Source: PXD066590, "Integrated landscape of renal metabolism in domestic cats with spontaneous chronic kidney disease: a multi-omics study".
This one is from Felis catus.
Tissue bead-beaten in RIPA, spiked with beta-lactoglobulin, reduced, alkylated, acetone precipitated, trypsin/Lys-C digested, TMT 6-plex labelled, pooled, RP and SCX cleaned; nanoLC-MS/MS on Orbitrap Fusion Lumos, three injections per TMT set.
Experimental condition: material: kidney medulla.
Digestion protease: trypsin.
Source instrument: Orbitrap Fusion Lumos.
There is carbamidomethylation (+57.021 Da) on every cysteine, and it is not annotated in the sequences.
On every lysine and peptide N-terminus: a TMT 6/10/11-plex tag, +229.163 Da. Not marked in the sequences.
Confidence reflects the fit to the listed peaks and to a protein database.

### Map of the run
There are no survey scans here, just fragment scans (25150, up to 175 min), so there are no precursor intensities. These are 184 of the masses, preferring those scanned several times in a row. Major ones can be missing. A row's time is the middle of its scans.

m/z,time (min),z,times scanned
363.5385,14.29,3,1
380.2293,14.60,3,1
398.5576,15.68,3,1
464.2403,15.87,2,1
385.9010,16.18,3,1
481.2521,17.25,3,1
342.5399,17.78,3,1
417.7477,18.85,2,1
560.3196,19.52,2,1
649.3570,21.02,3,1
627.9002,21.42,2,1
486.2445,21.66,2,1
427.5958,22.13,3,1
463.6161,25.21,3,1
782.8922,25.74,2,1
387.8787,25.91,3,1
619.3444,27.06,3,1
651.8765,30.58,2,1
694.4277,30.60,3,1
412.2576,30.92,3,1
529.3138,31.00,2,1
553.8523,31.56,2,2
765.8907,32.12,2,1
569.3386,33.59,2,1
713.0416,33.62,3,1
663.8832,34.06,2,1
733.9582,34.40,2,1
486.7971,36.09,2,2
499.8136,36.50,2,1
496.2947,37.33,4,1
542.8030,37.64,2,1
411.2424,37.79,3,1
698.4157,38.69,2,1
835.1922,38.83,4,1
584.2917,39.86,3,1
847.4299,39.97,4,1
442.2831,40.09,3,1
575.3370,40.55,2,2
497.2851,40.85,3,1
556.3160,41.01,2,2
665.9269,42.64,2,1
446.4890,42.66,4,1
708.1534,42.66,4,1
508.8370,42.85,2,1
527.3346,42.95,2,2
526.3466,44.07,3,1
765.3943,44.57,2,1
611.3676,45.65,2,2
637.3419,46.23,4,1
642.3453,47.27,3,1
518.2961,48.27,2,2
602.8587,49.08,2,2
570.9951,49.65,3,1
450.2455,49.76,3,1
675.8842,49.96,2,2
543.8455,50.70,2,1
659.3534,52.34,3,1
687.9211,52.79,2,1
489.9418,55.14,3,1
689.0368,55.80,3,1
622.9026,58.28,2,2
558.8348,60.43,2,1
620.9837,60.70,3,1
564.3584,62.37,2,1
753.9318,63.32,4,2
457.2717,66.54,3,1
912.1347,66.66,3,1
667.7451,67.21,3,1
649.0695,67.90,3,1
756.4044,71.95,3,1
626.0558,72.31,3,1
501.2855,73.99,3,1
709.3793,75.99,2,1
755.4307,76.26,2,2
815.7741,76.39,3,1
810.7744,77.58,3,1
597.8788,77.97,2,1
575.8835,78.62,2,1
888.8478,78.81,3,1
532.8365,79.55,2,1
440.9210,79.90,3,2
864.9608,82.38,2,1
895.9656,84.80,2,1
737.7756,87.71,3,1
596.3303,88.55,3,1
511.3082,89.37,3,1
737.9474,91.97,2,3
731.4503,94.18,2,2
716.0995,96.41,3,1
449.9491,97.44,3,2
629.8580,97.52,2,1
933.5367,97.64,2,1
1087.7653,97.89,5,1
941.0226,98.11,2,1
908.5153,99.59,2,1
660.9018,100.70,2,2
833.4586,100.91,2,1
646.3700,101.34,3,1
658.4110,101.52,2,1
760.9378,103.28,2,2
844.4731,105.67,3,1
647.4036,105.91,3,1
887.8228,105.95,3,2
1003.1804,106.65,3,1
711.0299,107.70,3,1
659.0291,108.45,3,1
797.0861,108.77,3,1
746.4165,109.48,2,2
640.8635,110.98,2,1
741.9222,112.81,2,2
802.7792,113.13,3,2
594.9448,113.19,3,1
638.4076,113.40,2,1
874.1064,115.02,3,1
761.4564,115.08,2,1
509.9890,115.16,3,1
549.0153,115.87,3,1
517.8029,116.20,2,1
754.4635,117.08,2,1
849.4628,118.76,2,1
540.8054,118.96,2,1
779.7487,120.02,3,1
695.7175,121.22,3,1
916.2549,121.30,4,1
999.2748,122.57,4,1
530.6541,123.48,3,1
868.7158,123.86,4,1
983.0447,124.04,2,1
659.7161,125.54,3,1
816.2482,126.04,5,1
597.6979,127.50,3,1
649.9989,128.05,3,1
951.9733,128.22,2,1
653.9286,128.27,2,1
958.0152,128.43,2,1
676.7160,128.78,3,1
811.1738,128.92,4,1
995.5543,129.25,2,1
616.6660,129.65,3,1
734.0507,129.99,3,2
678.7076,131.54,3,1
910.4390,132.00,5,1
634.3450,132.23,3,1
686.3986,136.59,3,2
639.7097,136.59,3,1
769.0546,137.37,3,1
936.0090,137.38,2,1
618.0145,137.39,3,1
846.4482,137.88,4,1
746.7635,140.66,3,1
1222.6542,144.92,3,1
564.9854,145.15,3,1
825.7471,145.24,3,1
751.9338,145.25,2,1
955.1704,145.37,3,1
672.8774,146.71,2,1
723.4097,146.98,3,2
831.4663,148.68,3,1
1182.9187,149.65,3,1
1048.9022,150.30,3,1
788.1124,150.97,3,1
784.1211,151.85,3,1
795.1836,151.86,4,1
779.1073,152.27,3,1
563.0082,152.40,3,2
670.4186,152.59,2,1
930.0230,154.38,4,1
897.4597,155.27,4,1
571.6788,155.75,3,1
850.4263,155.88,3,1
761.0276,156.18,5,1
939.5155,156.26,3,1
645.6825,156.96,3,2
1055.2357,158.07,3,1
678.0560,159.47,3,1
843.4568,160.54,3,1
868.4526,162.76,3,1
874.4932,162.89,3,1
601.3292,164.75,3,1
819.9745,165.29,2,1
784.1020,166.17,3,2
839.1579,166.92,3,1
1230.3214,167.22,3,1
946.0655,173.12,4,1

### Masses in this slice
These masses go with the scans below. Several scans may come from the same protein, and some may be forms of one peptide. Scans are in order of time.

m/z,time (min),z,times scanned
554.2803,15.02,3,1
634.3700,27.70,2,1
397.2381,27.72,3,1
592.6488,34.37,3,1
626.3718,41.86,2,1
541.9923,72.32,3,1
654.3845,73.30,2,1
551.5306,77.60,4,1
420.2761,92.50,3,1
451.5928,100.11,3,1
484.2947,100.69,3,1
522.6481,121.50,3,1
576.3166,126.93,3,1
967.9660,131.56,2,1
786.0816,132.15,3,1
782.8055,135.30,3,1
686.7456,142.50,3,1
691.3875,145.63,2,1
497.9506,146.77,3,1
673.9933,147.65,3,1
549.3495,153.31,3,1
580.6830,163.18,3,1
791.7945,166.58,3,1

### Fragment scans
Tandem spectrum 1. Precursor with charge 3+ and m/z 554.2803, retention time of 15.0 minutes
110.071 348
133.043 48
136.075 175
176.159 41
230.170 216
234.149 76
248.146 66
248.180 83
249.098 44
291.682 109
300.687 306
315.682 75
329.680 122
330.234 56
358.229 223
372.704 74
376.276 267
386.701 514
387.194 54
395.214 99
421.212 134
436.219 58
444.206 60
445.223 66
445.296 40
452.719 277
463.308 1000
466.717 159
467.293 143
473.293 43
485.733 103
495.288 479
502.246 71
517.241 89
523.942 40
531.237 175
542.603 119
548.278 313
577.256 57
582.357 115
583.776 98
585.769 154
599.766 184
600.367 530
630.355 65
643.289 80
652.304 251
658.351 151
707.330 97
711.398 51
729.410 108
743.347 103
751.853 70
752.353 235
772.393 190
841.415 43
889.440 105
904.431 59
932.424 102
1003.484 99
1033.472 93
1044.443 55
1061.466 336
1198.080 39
Peaks accounted for:
376.28  y1
463.31  y2
600.37  y3
300.69  y3++
729.41  y4
889.44  y5
445.22  y5++
1003.48  y6
502.25  y6++
583.78  y7++
652.30  y8++
358.23  b1
495.29  b2
248.15  b2++
658.35  b3
329.68  b3++
772.39  b4
386.70  b4++
932.42  b5
466.72  b5++
1061.47  b6
531.24  b6++
599.77  b7++
643.29  b8++
445.30  y2-H2O
582.36  y3-H2O
291.68  y3-H2O++
711.40  y4-H2O
436.22  y5-H2O++
1044.44  b6-NH3
330.23  a1
467.29  a2
630.36  a3
904.43  a5
1033.47  a6
548.28  prec-H2O+++
110.07  imm(H)
133.04  imm(C(cam))
136.08  imm(Y)
230.17  tag ion
Peptide: QHYNCEHSK (0.99)
From: Serpin H1 (SERPINH1, A0ABI7YBK5)

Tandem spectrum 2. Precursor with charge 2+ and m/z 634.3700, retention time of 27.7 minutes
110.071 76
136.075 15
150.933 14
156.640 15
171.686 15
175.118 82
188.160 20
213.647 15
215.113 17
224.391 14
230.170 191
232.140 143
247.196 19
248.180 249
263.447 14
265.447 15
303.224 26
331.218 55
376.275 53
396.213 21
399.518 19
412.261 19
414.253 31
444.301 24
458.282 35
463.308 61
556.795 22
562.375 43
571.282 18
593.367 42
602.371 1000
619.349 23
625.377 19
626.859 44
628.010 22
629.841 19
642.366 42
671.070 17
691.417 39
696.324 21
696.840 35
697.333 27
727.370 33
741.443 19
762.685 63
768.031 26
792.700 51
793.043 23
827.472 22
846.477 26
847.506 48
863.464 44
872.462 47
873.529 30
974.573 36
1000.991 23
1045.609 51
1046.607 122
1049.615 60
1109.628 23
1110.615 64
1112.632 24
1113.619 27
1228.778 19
Peaks accounted for:
376.28  y1
463.31  y2
562.38  y3
691.42  y4
331.22  b1
873.53  y6-CH4SO
414.25  b2-CH4SO
642.37  b4-CH4SO
303.22  a1
602.37  prec-CH4SO++
230.17  tag ion
Peptide: TM[Oxidation]VEVSK (0.90)
From: Tetratricopeptide repeat protein 38 (TTC38, A0ABI8A2Z4)

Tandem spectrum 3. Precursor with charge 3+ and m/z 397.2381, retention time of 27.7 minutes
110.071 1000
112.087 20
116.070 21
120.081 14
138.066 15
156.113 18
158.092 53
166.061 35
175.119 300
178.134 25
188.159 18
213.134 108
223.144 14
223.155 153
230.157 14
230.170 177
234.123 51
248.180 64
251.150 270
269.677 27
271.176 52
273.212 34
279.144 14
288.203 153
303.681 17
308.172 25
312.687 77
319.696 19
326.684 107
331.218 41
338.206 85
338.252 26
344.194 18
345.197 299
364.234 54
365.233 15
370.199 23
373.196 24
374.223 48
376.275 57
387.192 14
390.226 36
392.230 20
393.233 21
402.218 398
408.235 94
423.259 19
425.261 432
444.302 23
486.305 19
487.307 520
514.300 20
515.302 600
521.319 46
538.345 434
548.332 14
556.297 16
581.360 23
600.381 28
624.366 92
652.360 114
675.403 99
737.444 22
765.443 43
Peaks accounted for:
175.12  y1
288.20  y2
425.26  y3
213.13  y3++
538.35  y4
269.68  y4++
675.40  y5
338.21  y5++
423.26  y7++
345.20  b1
402.22  b2
515.30  b3
652.36  b4
326.68  b4++
765.44  b5
158.09  y1-NH3
271.18  y2-NH3
408.24  y3-NH3
521.32  y4-NH3
374.22  a2
487.31  a3
624.37  a4
223.16  internal-IH-CO
251.15  internal-IH
308.17  internal-GIH
364.23  internal-IHL
110.07  imm(H)
112.09  imm(R-NH3)
230.17  tag ion
Peptide: N[Deamidated]GIHLHLR (0.99)
From: Cytochrome P450 family 4 subfamily A member 11 (CYP4A11, A0ABI7ZPL5)

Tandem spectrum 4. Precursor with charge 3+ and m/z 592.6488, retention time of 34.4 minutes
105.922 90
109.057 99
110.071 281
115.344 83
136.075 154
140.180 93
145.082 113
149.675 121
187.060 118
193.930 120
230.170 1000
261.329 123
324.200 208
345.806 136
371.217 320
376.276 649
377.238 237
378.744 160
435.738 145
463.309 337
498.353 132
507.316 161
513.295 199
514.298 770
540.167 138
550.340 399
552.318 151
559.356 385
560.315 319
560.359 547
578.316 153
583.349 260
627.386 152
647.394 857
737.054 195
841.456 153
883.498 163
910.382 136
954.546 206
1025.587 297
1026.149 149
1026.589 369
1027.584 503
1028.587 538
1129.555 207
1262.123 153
Peaks accounted for:
376.28  y1
463.31  y2
550.34  y3
647.39  y4
324.20  y4++
377.24  b1
514.30  b2
627.39  b3
371.22  b4++
435.74  b5++
1129.56  b8
110.07  imm(H)
230.17  tag ion
Peptide: FHLNESGDPSSK (0.99)
From: SET nuclear proto-oncogene (SET, A0ABI8AGM5)

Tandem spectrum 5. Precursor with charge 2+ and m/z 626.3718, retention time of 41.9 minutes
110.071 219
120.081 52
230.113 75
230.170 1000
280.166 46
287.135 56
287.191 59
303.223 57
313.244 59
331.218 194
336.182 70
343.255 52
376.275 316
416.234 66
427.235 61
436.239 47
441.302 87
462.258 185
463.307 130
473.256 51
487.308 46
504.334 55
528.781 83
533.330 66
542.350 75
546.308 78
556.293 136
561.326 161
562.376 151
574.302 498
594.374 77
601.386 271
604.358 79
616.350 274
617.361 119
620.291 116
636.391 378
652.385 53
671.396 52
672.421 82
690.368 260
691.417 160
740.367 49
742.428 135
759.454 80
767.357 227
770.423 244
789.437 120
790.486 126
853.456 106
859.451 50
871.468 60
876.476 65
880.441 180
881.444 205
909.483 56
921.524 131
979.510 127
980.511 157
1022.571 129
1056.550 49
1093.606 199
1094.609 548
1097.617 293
Compared with scan 2, the neutral mass is about 16.00 Da lighter. The peaks in common include scan 2's b1, y1, y2, y3 and y4.
Peaks accounted for:
376.28  y1
463.31  y2
562.38  y3
691.42  y4
790.49  y5
921.52  y6
331.22  b1
462.26  b2
561.33  b3
690.37  b4
789.44  b5
876.48  b6
303.22  a1
533.33  a3
617.36  prec-H2O++
230.17  tag ion
Peptide: TMVEVSK (0.99)
From: Tetratricopeptide repeat protein 38 (TTC38, A0ABI8A2Z4)

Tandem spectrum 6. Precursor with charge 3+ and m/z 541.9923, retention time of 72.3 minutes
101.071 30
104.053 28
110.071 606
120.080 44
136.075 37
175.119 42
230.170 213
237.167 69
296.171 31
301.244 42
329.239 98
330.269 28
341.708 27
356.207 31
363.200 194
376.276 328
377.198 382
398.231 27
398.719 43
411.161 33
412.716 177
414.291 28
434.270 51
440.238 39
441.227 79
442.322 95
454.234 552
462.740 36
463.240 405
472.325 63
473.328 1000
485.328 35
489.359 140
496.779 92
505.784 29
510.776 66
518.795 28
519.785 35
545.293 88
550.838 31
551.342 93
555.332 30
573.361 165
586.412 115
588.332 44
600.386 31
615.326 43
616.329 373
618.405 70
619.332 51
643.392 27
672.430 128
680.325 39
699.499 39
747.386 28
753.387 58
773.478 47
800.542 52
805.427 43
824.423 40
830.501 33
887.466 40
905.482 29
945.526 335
Peaks accounted for:
376.28  y1
473.33  y2
237.17  y2++
586.41  y3
699.50  y4
800.54  y5
545.29  b2
616.33  b3
753.39  b4
377.20  b4++
824.42  b5
412.72  b5++
463.24  b6++
519.79  b7++
454.23  b6-H2O++
510.78  b7-H2O++
588.33  a3
110.07  imm(H)
230.17  tag ion
Peptide: EWAHATIIPK (0.99)
From: Protein phosphatase 2 scaffold subunit Aalpha (PPP2R1A, A0ABI8AHM3)

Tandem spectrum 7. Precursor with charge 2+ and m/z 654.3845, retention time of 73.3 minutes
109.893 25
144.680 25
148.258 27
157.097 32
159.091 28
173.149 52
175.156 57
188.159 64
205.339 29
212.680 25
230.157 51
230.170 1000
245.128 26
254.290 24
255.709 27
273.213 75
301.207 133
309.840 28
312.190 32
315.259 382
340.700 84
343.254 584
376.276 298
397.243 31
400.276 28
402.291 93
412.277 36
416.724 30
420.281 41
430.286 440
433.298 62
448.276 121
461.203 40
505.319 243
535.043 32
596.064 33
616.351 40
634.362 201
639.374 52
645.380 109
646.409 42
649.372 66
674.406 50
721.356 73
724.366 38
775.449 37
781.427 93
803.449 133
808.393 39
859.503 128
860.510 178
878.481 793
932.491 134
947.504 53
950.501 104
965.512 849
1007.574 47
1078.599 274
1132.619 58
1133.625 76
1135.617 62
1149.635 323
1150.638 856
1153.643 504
Peaks accounted for:
376.28  y1
505.32  y2
634.36  y3
781.43  y4
878.48  y5
965.51  y6
343.25  b1
430.29  b2
674.41  b4
803.45  b5
932.49  b6
616.35  y3-H2O
947.50  y6-H2O
412.28  b2-H2O
315.26  a1
402.29  a2
646.41  a4
645.38  prec-H2O++
245.13  internal-PF
461.20  internal-SPFE
230.17  tag ion
Peptide: ISPFEEK (0.99)
From: Malate dehydrogenase, mitochondrial (MDH2, K0J107)

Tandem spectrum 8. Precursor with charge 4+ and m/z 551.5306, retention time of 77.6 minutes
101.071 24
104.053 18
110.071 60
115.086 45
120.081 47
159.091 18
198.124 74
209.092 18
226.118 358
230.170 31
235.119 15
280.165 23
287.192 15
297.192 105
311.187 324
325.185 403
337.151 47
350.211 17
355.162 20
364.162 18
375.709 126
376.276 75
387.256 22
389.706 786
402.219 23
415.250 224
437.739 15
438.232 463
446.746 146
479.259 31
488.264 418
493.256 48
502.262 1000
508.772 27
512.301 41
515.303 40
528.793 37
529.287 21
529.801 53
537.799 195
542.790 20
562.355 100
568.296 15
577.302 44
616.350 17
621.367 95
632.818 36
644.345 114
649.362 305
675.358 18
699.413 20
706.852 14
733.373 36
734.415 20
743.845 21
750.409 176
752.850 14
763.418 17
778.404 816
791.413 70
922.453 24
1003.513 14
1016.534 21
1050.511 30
Peaks accounted for:
376.28  y1
562.36  y2
699.41  y3
350.21  y3++
1016.53  y6
508.77  y6++
577.30  y7++
706.85  y9++
402.22  b2
515.30  b3
644.35  b4
791.41  b5
922.45  b6
1050.51  b7
752.85  b11++
568.30  y7-H2O++
632.82  y8-NH3++
743.85  b11-H2O++
616.35  a4
763.42  a5
101.07  imm(Q)
104.05  imm(M)
110.07  imm(H)
120.08  imm(F)
159.09  imm(W)
230.17  tag ion
Peptide: DGLEFMQHSETHWK (0.90)
From: Tetratricopeptide repeat protein 38 (TTC38, A0ABI8A2Z4)

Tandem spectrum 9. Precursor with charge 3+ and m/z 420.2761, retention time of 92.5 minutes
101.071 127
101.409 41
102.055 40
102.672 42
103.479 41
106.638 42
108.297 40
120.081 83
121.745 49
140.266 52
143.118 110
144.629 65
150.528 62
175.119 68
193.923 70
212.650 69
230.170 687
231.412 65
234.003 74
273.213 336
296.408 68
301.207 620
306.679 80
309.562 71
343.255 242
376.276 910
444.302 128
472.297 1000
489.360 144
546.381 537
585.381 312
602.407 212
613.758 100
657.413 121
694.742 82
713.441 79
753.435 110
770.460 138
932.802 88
Peaks accounted for:
376.28  y1
489.36  y2
546.38  y3
343.26  b1
472.30  b2
585.38  b3
713.44  b4
770.46  b5
657.41  y4-NH3
753.44  b5-NH3
444.30  a2
101.07  imm(Q)
102.06  imm(E)
230.17  tag ion
Peptide: LELQGIK (0.99)
From: VOC domain-containing protein (CALB2, A0ABI8ANG1)

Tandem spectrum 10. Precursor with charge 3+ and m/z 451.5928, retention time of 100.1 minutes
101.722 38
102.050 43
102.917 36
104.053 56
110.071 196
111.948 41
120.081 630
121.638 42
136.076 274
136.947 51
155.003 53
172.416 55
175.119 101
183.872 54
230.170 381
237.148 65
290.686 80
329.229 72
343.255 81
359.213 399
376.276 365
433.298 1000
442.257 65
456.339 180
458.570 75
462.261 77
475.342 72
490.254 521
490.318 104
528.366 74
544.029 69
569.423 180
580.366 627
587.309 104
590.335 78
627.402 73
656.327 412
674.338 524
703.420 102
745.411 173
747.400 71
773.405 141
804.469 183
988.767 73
Peaks accounted for:
376.28  y1
433.30  y2
580.37  y3
290.69  y3++
359.21  b1
490.25  b2
587.31  b3
674.34  b4
773.41  b5
656.33  b4-H2O
462.26  a2
745.41  a5
104.05  imm(M)
120.08  imm(F)
230.17  tag ion
Peptide: EMPSVFGK (0.99)
From: EH domain containing 2 (EHD2, A0ABI8ACV1)

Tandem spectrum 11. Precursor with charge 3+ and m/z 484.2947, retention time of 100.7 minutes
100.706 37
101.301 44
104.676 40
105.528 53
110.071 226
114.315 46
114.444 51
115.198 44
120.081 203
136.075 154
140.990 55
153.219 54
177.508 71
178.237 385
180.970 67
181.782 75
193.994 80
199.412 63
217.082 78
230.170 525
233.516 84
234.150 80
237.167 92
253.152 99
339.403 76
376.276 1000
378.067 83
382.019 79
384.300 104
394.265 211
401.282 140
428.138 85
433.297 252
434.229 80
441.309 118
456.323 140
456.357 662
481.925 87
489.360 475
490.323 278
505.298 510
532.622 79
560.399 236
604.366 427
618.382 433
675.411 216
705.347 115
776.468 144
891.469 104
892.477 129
Peaks accounted for:
376.28  y1
489.36  y2
560.40  y3
776.47  y5
505.30  b2
604.37  b3
675.41  b4
891.47  b6
120.08  imm(F)
230.17  tag ion
Peptide: FQVATDALK (0.99)
From: Nuclear mitotic apparatus protein 1 N-terminal hook domain-containing protein (NUMA1, A0ABI8A9V2)

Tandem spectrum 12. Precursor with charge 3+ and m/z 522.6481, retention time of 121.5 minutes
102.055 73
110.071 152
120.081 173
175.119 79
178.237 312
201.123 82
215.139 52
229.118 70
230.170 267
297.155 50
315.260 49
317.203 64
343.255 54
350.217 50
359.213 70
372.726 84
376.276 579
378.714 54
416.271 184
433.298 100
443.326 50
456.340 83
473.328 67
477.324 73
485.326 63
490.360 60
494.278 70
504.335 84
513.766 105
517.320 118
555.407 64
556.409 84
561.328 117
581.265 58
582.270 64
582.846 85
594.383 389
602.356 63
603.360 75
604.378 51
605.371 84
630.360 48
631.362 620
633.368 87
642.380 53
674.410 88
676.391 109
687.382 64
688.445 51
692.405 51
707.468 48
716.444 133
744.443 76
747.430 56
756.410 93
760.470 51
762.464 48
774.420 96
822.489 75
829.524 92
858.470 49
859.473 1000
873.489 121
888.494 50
Peaks accounted for:
376.28  y1
594.38  y3
707.47  y4
822.49  y5
317.20  b1
416.27  b2
517.32  b3
631.36  b4
744.44  b5
859.47  b6
201.12  internal-VT
229.12  internal-LD
120.08  imm(F)
230.17  tag ion
Peptide: SVTNLDLAFK (0.99)
From: Beta-hexosaminidase (HEXA, G4XSV9)

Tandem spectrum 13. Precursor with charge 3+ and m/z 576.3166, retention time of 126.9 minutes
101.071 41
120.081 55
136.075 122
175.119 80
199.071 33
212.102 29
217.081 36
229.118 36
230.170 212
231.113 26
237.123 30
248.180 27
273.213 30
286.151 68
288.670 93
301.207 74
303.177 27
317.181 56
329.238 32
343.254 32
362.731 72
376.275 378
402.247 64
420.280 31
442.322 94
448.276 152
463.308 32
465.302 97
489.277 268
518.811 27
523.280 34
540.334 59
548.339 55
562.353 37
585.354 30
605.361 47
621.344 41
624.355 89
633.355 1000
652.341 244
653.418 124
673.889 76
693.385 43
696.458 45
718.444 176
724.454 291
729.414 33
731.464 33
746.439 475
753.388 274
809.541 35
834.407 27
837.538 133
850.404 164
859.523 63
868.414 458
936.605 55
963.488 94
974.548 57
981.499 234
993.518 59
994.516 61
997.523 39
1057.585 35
Peaks accounted for:
175.12  y1
303.18  y2
402.25  y3
489.28  y4
652.34  y5
753.39  y6
868.41  y7
981.50  y8
301.21  b1
448.28  b2
633.36  b4
746.44  b5
859.52  b6
974.55  b7
286.15  y2-NH3
850.40  y7-H2O
963.49  y8-H2O
729.41  b5-NH3
1057.59  b8-H2O
273.21  a1
420.28  a2
548.34  a3
605.36  a4
718.44  a5
199.07  internal-DT-H2O
217.08  internal-DT
229.12  internal-LD
101.07  imm(Q)
120.08  imm(F)
136.08  imm(Y)
230.17  tag ion
Peptide: AFQGLLDTYSVQR (0.99)
From: Nicotinate phosphoribosyltransferase (NAPRT, A0ABI7VUL0)

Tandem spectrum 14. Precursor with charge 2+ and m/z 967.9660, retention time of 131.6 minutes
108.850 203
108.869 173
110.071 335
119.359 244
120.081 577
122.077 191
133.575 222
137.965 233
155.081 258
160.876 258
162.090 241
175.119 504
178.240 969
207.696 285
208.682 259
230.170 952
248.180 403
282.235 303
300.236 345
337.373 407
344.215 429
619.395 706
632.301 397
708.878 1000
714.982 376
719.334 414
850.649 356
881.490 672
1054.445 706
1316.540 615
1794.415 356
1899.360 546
Peaks accounted for:
175.12  y1
619.40  y5
881.49  y7
344.22  b1
632.30  b4
719.33  b5
1054.45  b8
1316.54  b10
120.08  imm(F)
230.17  tag ion
Peptide: NACGSGYDFDVFVVR (0.90)
From: NADH dehydrogenase [ubiquinone] flavoprotein 1, mitochondrial (NDUFV1, A0ABI7YUI9)

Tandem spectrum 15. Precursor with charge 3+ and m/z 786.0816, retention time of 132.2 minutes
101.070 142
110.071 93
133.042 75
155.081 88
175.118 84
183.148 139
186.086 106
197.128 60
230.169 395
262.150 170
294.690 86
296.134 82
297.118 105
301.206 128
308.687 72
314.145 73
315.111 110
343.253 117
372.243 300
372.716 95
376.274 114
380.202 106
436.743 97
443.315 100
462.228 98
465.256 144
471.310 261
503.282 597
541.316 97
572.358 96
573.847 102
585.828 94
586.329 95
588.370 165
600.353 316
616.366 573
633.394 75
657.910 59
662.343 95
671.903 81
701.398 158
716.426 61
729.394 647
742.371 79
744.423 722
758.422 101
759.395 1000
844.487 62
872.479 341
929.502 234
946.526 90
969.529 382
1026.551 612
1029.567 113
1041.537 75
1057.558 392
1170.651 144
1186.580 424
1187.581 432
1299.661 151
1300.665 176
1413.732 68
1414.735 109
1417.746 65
Peaks accounted for:
175.12  y1
262.15  y2
462.23  y4
662.34  y6
759.40  y7
380.20  y7++
436.74  y8++
969.53  y9
1026.55  y10
1186.58  y11
1299.66  y12
343.25  b1
503.28  b2
616.37  b3
744.42  b4
872.48  b5
929.50  b6
1057.56  b7
1170.65  b8
742.37  y7-NH3
588.37  a3
716.43  a4
844.49  a5
1029.57  a7
155.08  internal-GP
186.09  internal-QG
314.15  internal-QQG
315.11  internal-CGP
101.07  imm(Q)
133.04  imm(C(cam))
230.17  tag ion
1187.58  y11 M+1
1300.67  y12 M+1
Peptide: LCIQQGQLCGPLPSLAESR (0.99)
From: Nicotinate phosphoribosyltransferase (NAPRT, A0ABI7VUL0)

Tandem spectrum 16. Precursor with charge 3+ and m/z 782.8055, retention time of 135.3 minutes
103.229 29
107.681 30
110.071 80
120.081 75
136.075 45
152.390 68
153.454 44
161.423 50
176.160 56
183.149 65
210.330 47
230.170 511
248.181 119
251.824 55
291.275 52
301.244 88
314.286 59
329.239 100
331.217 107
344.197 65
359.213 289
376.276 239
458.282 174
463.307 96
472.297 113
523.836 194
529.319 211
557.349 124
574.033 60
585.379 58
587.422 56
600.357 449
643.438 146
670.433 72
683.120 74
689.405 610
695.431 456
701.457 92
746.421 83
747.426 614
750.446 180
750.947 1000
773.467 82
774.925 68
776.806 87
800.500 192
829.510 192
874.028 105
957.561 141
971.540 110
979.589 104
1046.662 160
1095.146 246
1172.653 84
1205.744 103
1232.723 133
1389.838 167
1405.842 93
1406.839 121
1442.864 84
Peaks accounted for:
376.28  y1
463.31  y2
689.41  y4
1046.66  y5
523.84  y5++
695.43  y8++
800.50  y10++
874.03  y11++
359.21  b1
458.28  b2
529.32  b3
600.36  b4
747.43  b5
957.56  b7
829.51  b11++
331.22  a1
776.81  prec-H2O+++
344.20  internal-PFV
701.46  internal-PFVK
120.08  imm(F)
230.17  tag ion
Peptide: EVAAFPLPFVKPESK (0.99)
From: Glycine cleavage system P protein (GLDC, A0ABI7X759)

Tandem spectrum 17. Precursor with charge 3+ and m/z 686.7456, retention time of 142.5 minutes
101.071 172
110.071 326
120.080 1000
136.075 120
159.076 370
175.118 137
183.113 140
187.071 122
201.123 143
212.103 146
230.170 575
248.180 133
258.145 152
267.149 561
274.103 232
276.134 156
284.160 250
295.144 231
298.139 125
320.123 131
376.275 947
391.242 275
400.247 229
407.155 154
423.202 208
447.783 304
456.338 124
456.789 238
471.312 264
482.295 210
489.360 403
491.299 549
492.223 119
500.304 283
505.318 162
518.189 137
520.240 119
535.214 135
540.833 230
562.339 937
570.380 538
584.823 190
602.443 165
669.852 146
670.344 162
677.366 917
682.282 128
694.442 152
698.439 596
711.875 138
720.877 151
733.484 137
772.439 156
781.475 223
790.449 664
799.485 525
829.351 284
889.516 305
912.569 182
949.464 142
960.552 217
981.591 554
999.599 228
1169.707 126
Peaks accounted for:
376.28  y1
505.32  y2
562.34  y3
677.37  y4
790.45  y5
889.52  y6
960.55  y7
471.31  b2
570.38  b3
698.44  b4
799.49  b5
912.57  b6
999.60  b7
1169.71  b9
772.44  y5-H2O
781.48  b5-H2O
981.59  b7-H2O
159.08  internal-GE-CO
183.11  internal-IS-H2O
187.07  internal-GE
201.12  internal-IS
258.15  internal-SVA
101.07  imm(Q)
230.17  tag ion
Peptide: QLVQTISVAVIDGEK (0.99)
From: A kinase-anchoring proteins AKAP-5 and AKAP-12 calmodulin (CaM)-binding domain-containing protein (AKAP12, A0ABI7Y1Y1)

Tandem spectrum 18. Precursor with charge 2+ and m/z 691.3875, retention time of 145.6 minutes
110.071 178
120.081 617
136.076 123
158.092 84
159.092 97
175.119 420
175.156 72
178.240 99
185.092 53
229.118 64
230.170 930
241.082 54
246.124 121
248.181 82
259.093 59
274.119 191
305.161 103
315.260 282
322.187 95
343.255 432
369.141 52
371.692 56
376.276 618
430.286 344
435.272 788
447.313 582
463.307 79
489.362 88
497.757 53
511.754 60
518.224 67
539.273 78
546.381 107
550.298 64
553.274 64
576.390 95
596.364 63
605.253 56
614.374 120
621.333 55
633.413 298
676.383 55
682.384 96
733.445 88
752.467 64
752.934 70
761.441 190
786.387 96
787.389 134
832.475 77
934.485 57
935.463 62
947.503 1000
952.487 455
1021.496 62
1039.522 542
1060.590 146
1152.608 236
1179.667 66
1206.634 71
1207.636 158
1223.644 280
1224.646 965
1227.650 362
Peaks accounted for:
175.12  y1
322.19  y2
435.27  y3
550.30  y4
621.33  y5
952.49  y8
1039.52  y9
343.26  b1
430.29  b2
614.37  b4
761.44  b5
832.48  b6
947.50  b7
1060.59  b8
158.09  y1-NH3
305.16  y2-NH3
934.49  y8-H2O
935.46  y8-NH3
511.75  y9-NH3++
596.36  b4-H2O
315.26  a1
733.45  a5
682.38  prec-H2O++
185.09  internal-SP
229.12  internal-DL
518.22  internal-PSFAD
120.08  imm(F)
230.17  tag ion
Peptide: LSPSFADLFR (0.99)
From: a variant or close relative of Major facilitator superfamily (MFS) profile domain-containing protein (SLC22A2, A0ABI7ZIT1)

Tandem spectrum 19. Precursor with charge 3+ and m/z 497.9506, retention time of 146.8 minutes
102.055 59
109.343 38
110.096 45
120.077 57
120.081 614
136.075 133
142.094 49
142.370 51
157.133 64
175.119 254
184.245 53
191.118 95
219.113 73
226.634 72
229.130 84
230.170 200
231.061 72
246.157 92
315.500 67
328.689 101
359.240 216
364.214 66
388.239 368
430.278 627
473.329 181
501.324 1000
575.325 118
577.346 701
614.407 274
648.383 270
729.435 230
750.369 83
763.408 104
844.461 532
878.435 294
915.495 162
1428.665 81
Peaks accounted for:
175.12  y1
246.16  y2
359.24  y3
430.28  y4
577.35  y5
648.38  y6
763.41  y7
878.44  y8
388.24  b2
501.32  b3
614.41  b4
729.44  b5
844.46  b6
915.50  b7
229.13  y2-NH3
473.33  a3
191.12  internal-AF-CO
219.11  internal-AF
231.06  internal-DD
120.08  imm(F)
230.17  tag ion
Peptide: ASLIDDAFALAR (0.99)
From: Aminopeptidase (ENPEP, A0ABI7YXB6)

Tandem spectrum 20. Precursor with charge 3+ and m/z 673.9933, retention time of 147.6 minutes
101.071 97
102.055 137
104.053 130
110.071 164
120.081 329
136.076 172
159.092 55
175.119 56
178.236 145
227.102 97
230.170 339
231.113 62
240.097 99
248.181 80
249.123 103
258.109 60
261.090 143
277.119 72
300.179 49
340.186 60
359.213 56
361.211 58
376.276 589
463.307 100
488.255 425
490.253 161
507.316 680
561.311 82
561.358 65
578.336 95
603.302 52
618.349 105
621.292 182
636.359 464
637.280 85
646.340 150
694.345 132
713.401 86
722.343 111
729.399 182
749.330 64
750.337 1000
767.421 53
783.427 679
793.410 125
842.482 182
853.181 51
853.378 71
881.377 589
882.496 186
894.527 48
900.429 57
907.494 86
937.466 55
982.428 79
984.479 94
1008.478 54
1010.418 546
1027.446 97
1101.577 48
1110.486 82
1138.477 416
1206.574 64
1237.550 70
Peaks accounted for:
376.28  y1
507.32  y2
636.36  y3
783.43  y4
882.50  y5
361.21  b1
490.25  b2
621.29  b3
750.34  b4
881.38  b5
1010.42  b6
1138.48  b7
1237.55  b8
618.35  y3-H2O
722.34  a4
853.38  a5
982.43  a6
1110.49  a7
240.10  internal-EQ-H2O
249.12  internal-FE-CO
258.11  internal-EQ
261.09  internal-EM
277.12  internal-FE
101.07  imm(Q)
102.06  imm(E)
104.05  imm(M)
120.08  imm(F)
230.17  tag ion
Peptide: MEMEMEQVFEMK (0.99)
From: Septin (SEPTIN7, A0ABI7WKN7)

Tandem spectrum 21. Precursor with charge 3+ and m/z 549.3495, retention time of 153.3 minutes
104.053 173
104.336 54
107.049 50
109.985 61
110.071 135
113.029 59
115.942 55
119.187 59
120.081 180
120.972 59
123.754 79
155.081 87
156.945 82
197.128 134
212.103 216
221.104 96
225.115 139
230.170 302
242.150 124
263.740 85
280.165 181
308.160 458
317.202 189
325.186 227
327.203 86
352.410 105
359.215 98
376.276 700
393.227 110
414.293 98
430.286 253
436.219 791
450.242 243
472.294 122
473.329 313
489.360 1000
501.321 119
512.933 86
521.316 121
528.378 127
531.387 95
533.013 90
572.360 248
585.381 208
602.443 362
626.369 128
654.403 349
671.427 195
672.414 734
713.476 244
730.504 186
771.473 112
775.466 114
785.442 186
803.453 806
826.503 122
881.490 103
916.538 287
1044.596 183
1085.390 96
Peaks accounted for:
376.28  y1
489.36  y2
602.44  y3
730.50  y4
359.22  b1
472.29  b2
585.38  b3
672.41  b4
803.45  b5
916.54  b6
1044.60  b7
713.48  y4-NH3
654.40  b4-H2O
785.44  b5-H2O
242.15  internal-IQ
104.05  imm(M)
230.17  tag ion
Peptide: ELISMIQILK (0.99)
From: protein-tyrosine-phosphatase (PTPRC, A0ABI7W5B3)

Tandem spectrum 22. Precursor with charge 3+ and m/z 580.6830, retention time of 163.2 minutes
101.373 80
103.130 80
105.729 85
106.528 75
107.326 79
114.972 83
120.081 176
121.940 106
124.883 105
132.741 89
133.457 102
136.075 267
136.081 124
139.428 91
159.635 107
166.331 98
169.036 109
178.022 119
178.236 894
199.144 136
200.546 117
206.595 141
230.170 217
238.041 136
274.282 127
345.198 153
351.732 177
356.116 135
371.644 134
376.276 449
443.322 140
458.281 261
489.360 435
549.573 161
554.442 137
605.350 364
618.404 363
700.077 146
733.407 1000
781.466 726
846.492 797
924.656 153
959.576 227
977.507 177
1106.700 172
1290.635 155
Peaks accounted for:
376.28  y1
489.36  y2
618.40  y3
781.47  y4
345.20  b1
458.28  b2
605.35  b3
733.41  b4
846.49  b5
959.58  b6
120.08  imm(F)
136.08  imm(Y)
230.17  tag ion
Peptide: DLFQLIYELK (0.99)
From: PID domain-containing protein (DAB1, A0ABI8A7A5)

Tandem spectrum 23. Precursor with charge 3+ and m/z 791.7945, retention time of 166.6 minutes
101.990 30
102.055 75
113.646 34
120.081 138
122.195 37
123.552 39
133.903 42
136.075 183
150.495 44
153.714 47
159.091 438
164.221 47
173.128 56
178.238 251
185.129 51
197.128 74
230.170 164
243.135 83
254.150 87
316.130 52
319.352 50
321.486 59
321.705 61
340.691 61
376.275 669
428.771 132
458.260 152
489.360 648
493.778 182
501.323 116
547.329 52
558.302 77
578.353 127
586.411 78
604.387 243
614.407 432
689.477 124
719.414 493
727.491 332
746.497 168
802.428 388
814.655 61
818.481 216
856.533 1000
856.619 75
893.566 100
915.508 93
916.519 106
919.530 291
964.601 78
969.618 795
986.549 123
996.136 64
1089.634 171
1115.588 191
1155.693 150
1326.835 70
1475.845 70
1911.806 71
Peaks accounted for:
376.28  y1
489.36  y2
604.39  y3
719.41  y4
818.48  y5
919.53  y6
1089.63  y8
501.32  b3
614.41  b4
727.49  b5
856.53  b6
969.62  b7
1155.69  b8
586.41  a4
243.14  internal-IE
316.13  internal-WE
102.06  imm(E)
159.09  imm(W)
230.17  tag ion
Peptide: GLTLIELWEGLTVDDIK (0.99)
From: Succinyl-CoA:3-ketoacid-coenzyme A transferase (OXCT1, A0ABI7Z214)

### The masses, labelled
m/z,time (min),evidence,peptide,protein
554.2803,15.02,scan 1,QHYNCEHSK,SERPINH1
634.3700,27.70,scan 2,TM[Oxidation]VEVSK,TTC38
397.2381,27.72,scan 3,N[Deamidated]GIHLHLR,CYP4A11
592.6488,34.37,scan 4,FHLNESGDPSSK,SET
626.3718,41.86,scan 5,TMVEVSK,TTC38
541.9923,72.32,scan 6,EWAHATIIPK,PPP2R1A
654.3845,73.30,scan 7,ISPFEEK,MDH2
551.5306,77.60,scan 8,DGLEFMQHSETHWK,TTC38
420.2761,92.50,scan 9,LELQGIK,CALB2
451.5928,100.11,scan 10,EMPSVFGK,EHD2
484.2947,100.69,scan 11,FQVATDALK,NUMA1
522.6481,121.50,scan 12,SVTNLDLAFK,HEXA
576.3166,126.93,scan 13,AFQGLLDTYSVQR,NAPRT
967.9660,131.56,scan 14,NACGSGYDFDVFVVR,NDUFV1
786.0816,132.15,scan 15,LCIQQGQLCGPLPSLAESR,NAPRT
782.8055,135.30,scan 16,EVAAFPLPFVKPESK,GLDC
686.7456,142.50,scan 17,QLVQTISVAVIDGEK,AKAP12
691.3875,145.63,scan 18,LSPSFADLFR,a variant or close relative of SLC22A2
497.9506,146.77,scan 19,ASLIDDAFALAR,ENPEP
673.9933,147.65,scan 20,MEMEMEQVFEMK,SEPTIN7
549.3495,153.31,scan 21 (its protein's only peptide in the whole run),ELISMIQILK,PTPRC (rests on one peptide)
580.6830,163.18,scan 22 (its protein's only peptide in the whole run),DLFQLIYELK,DAB1 (rests on one peptide)
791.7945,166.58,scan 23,GLTLIELWEGLTVDDIK,OXCT1

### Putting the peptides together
- Scans 2, 5 and 8: 2 peptides of Tetratricopeptide repeat protein 38 (TTC38, A0ABI8A2Z4). These scans cover residues 69-75 and 206-219 of its 443 residues.
- Scans 13 and 15: 2 peptides of Nicotinate phosphoribosyltransferase (NAPRT, A0ABI7VUL0). These scans cover residues 282-294 and 476-494 of its 538 residues.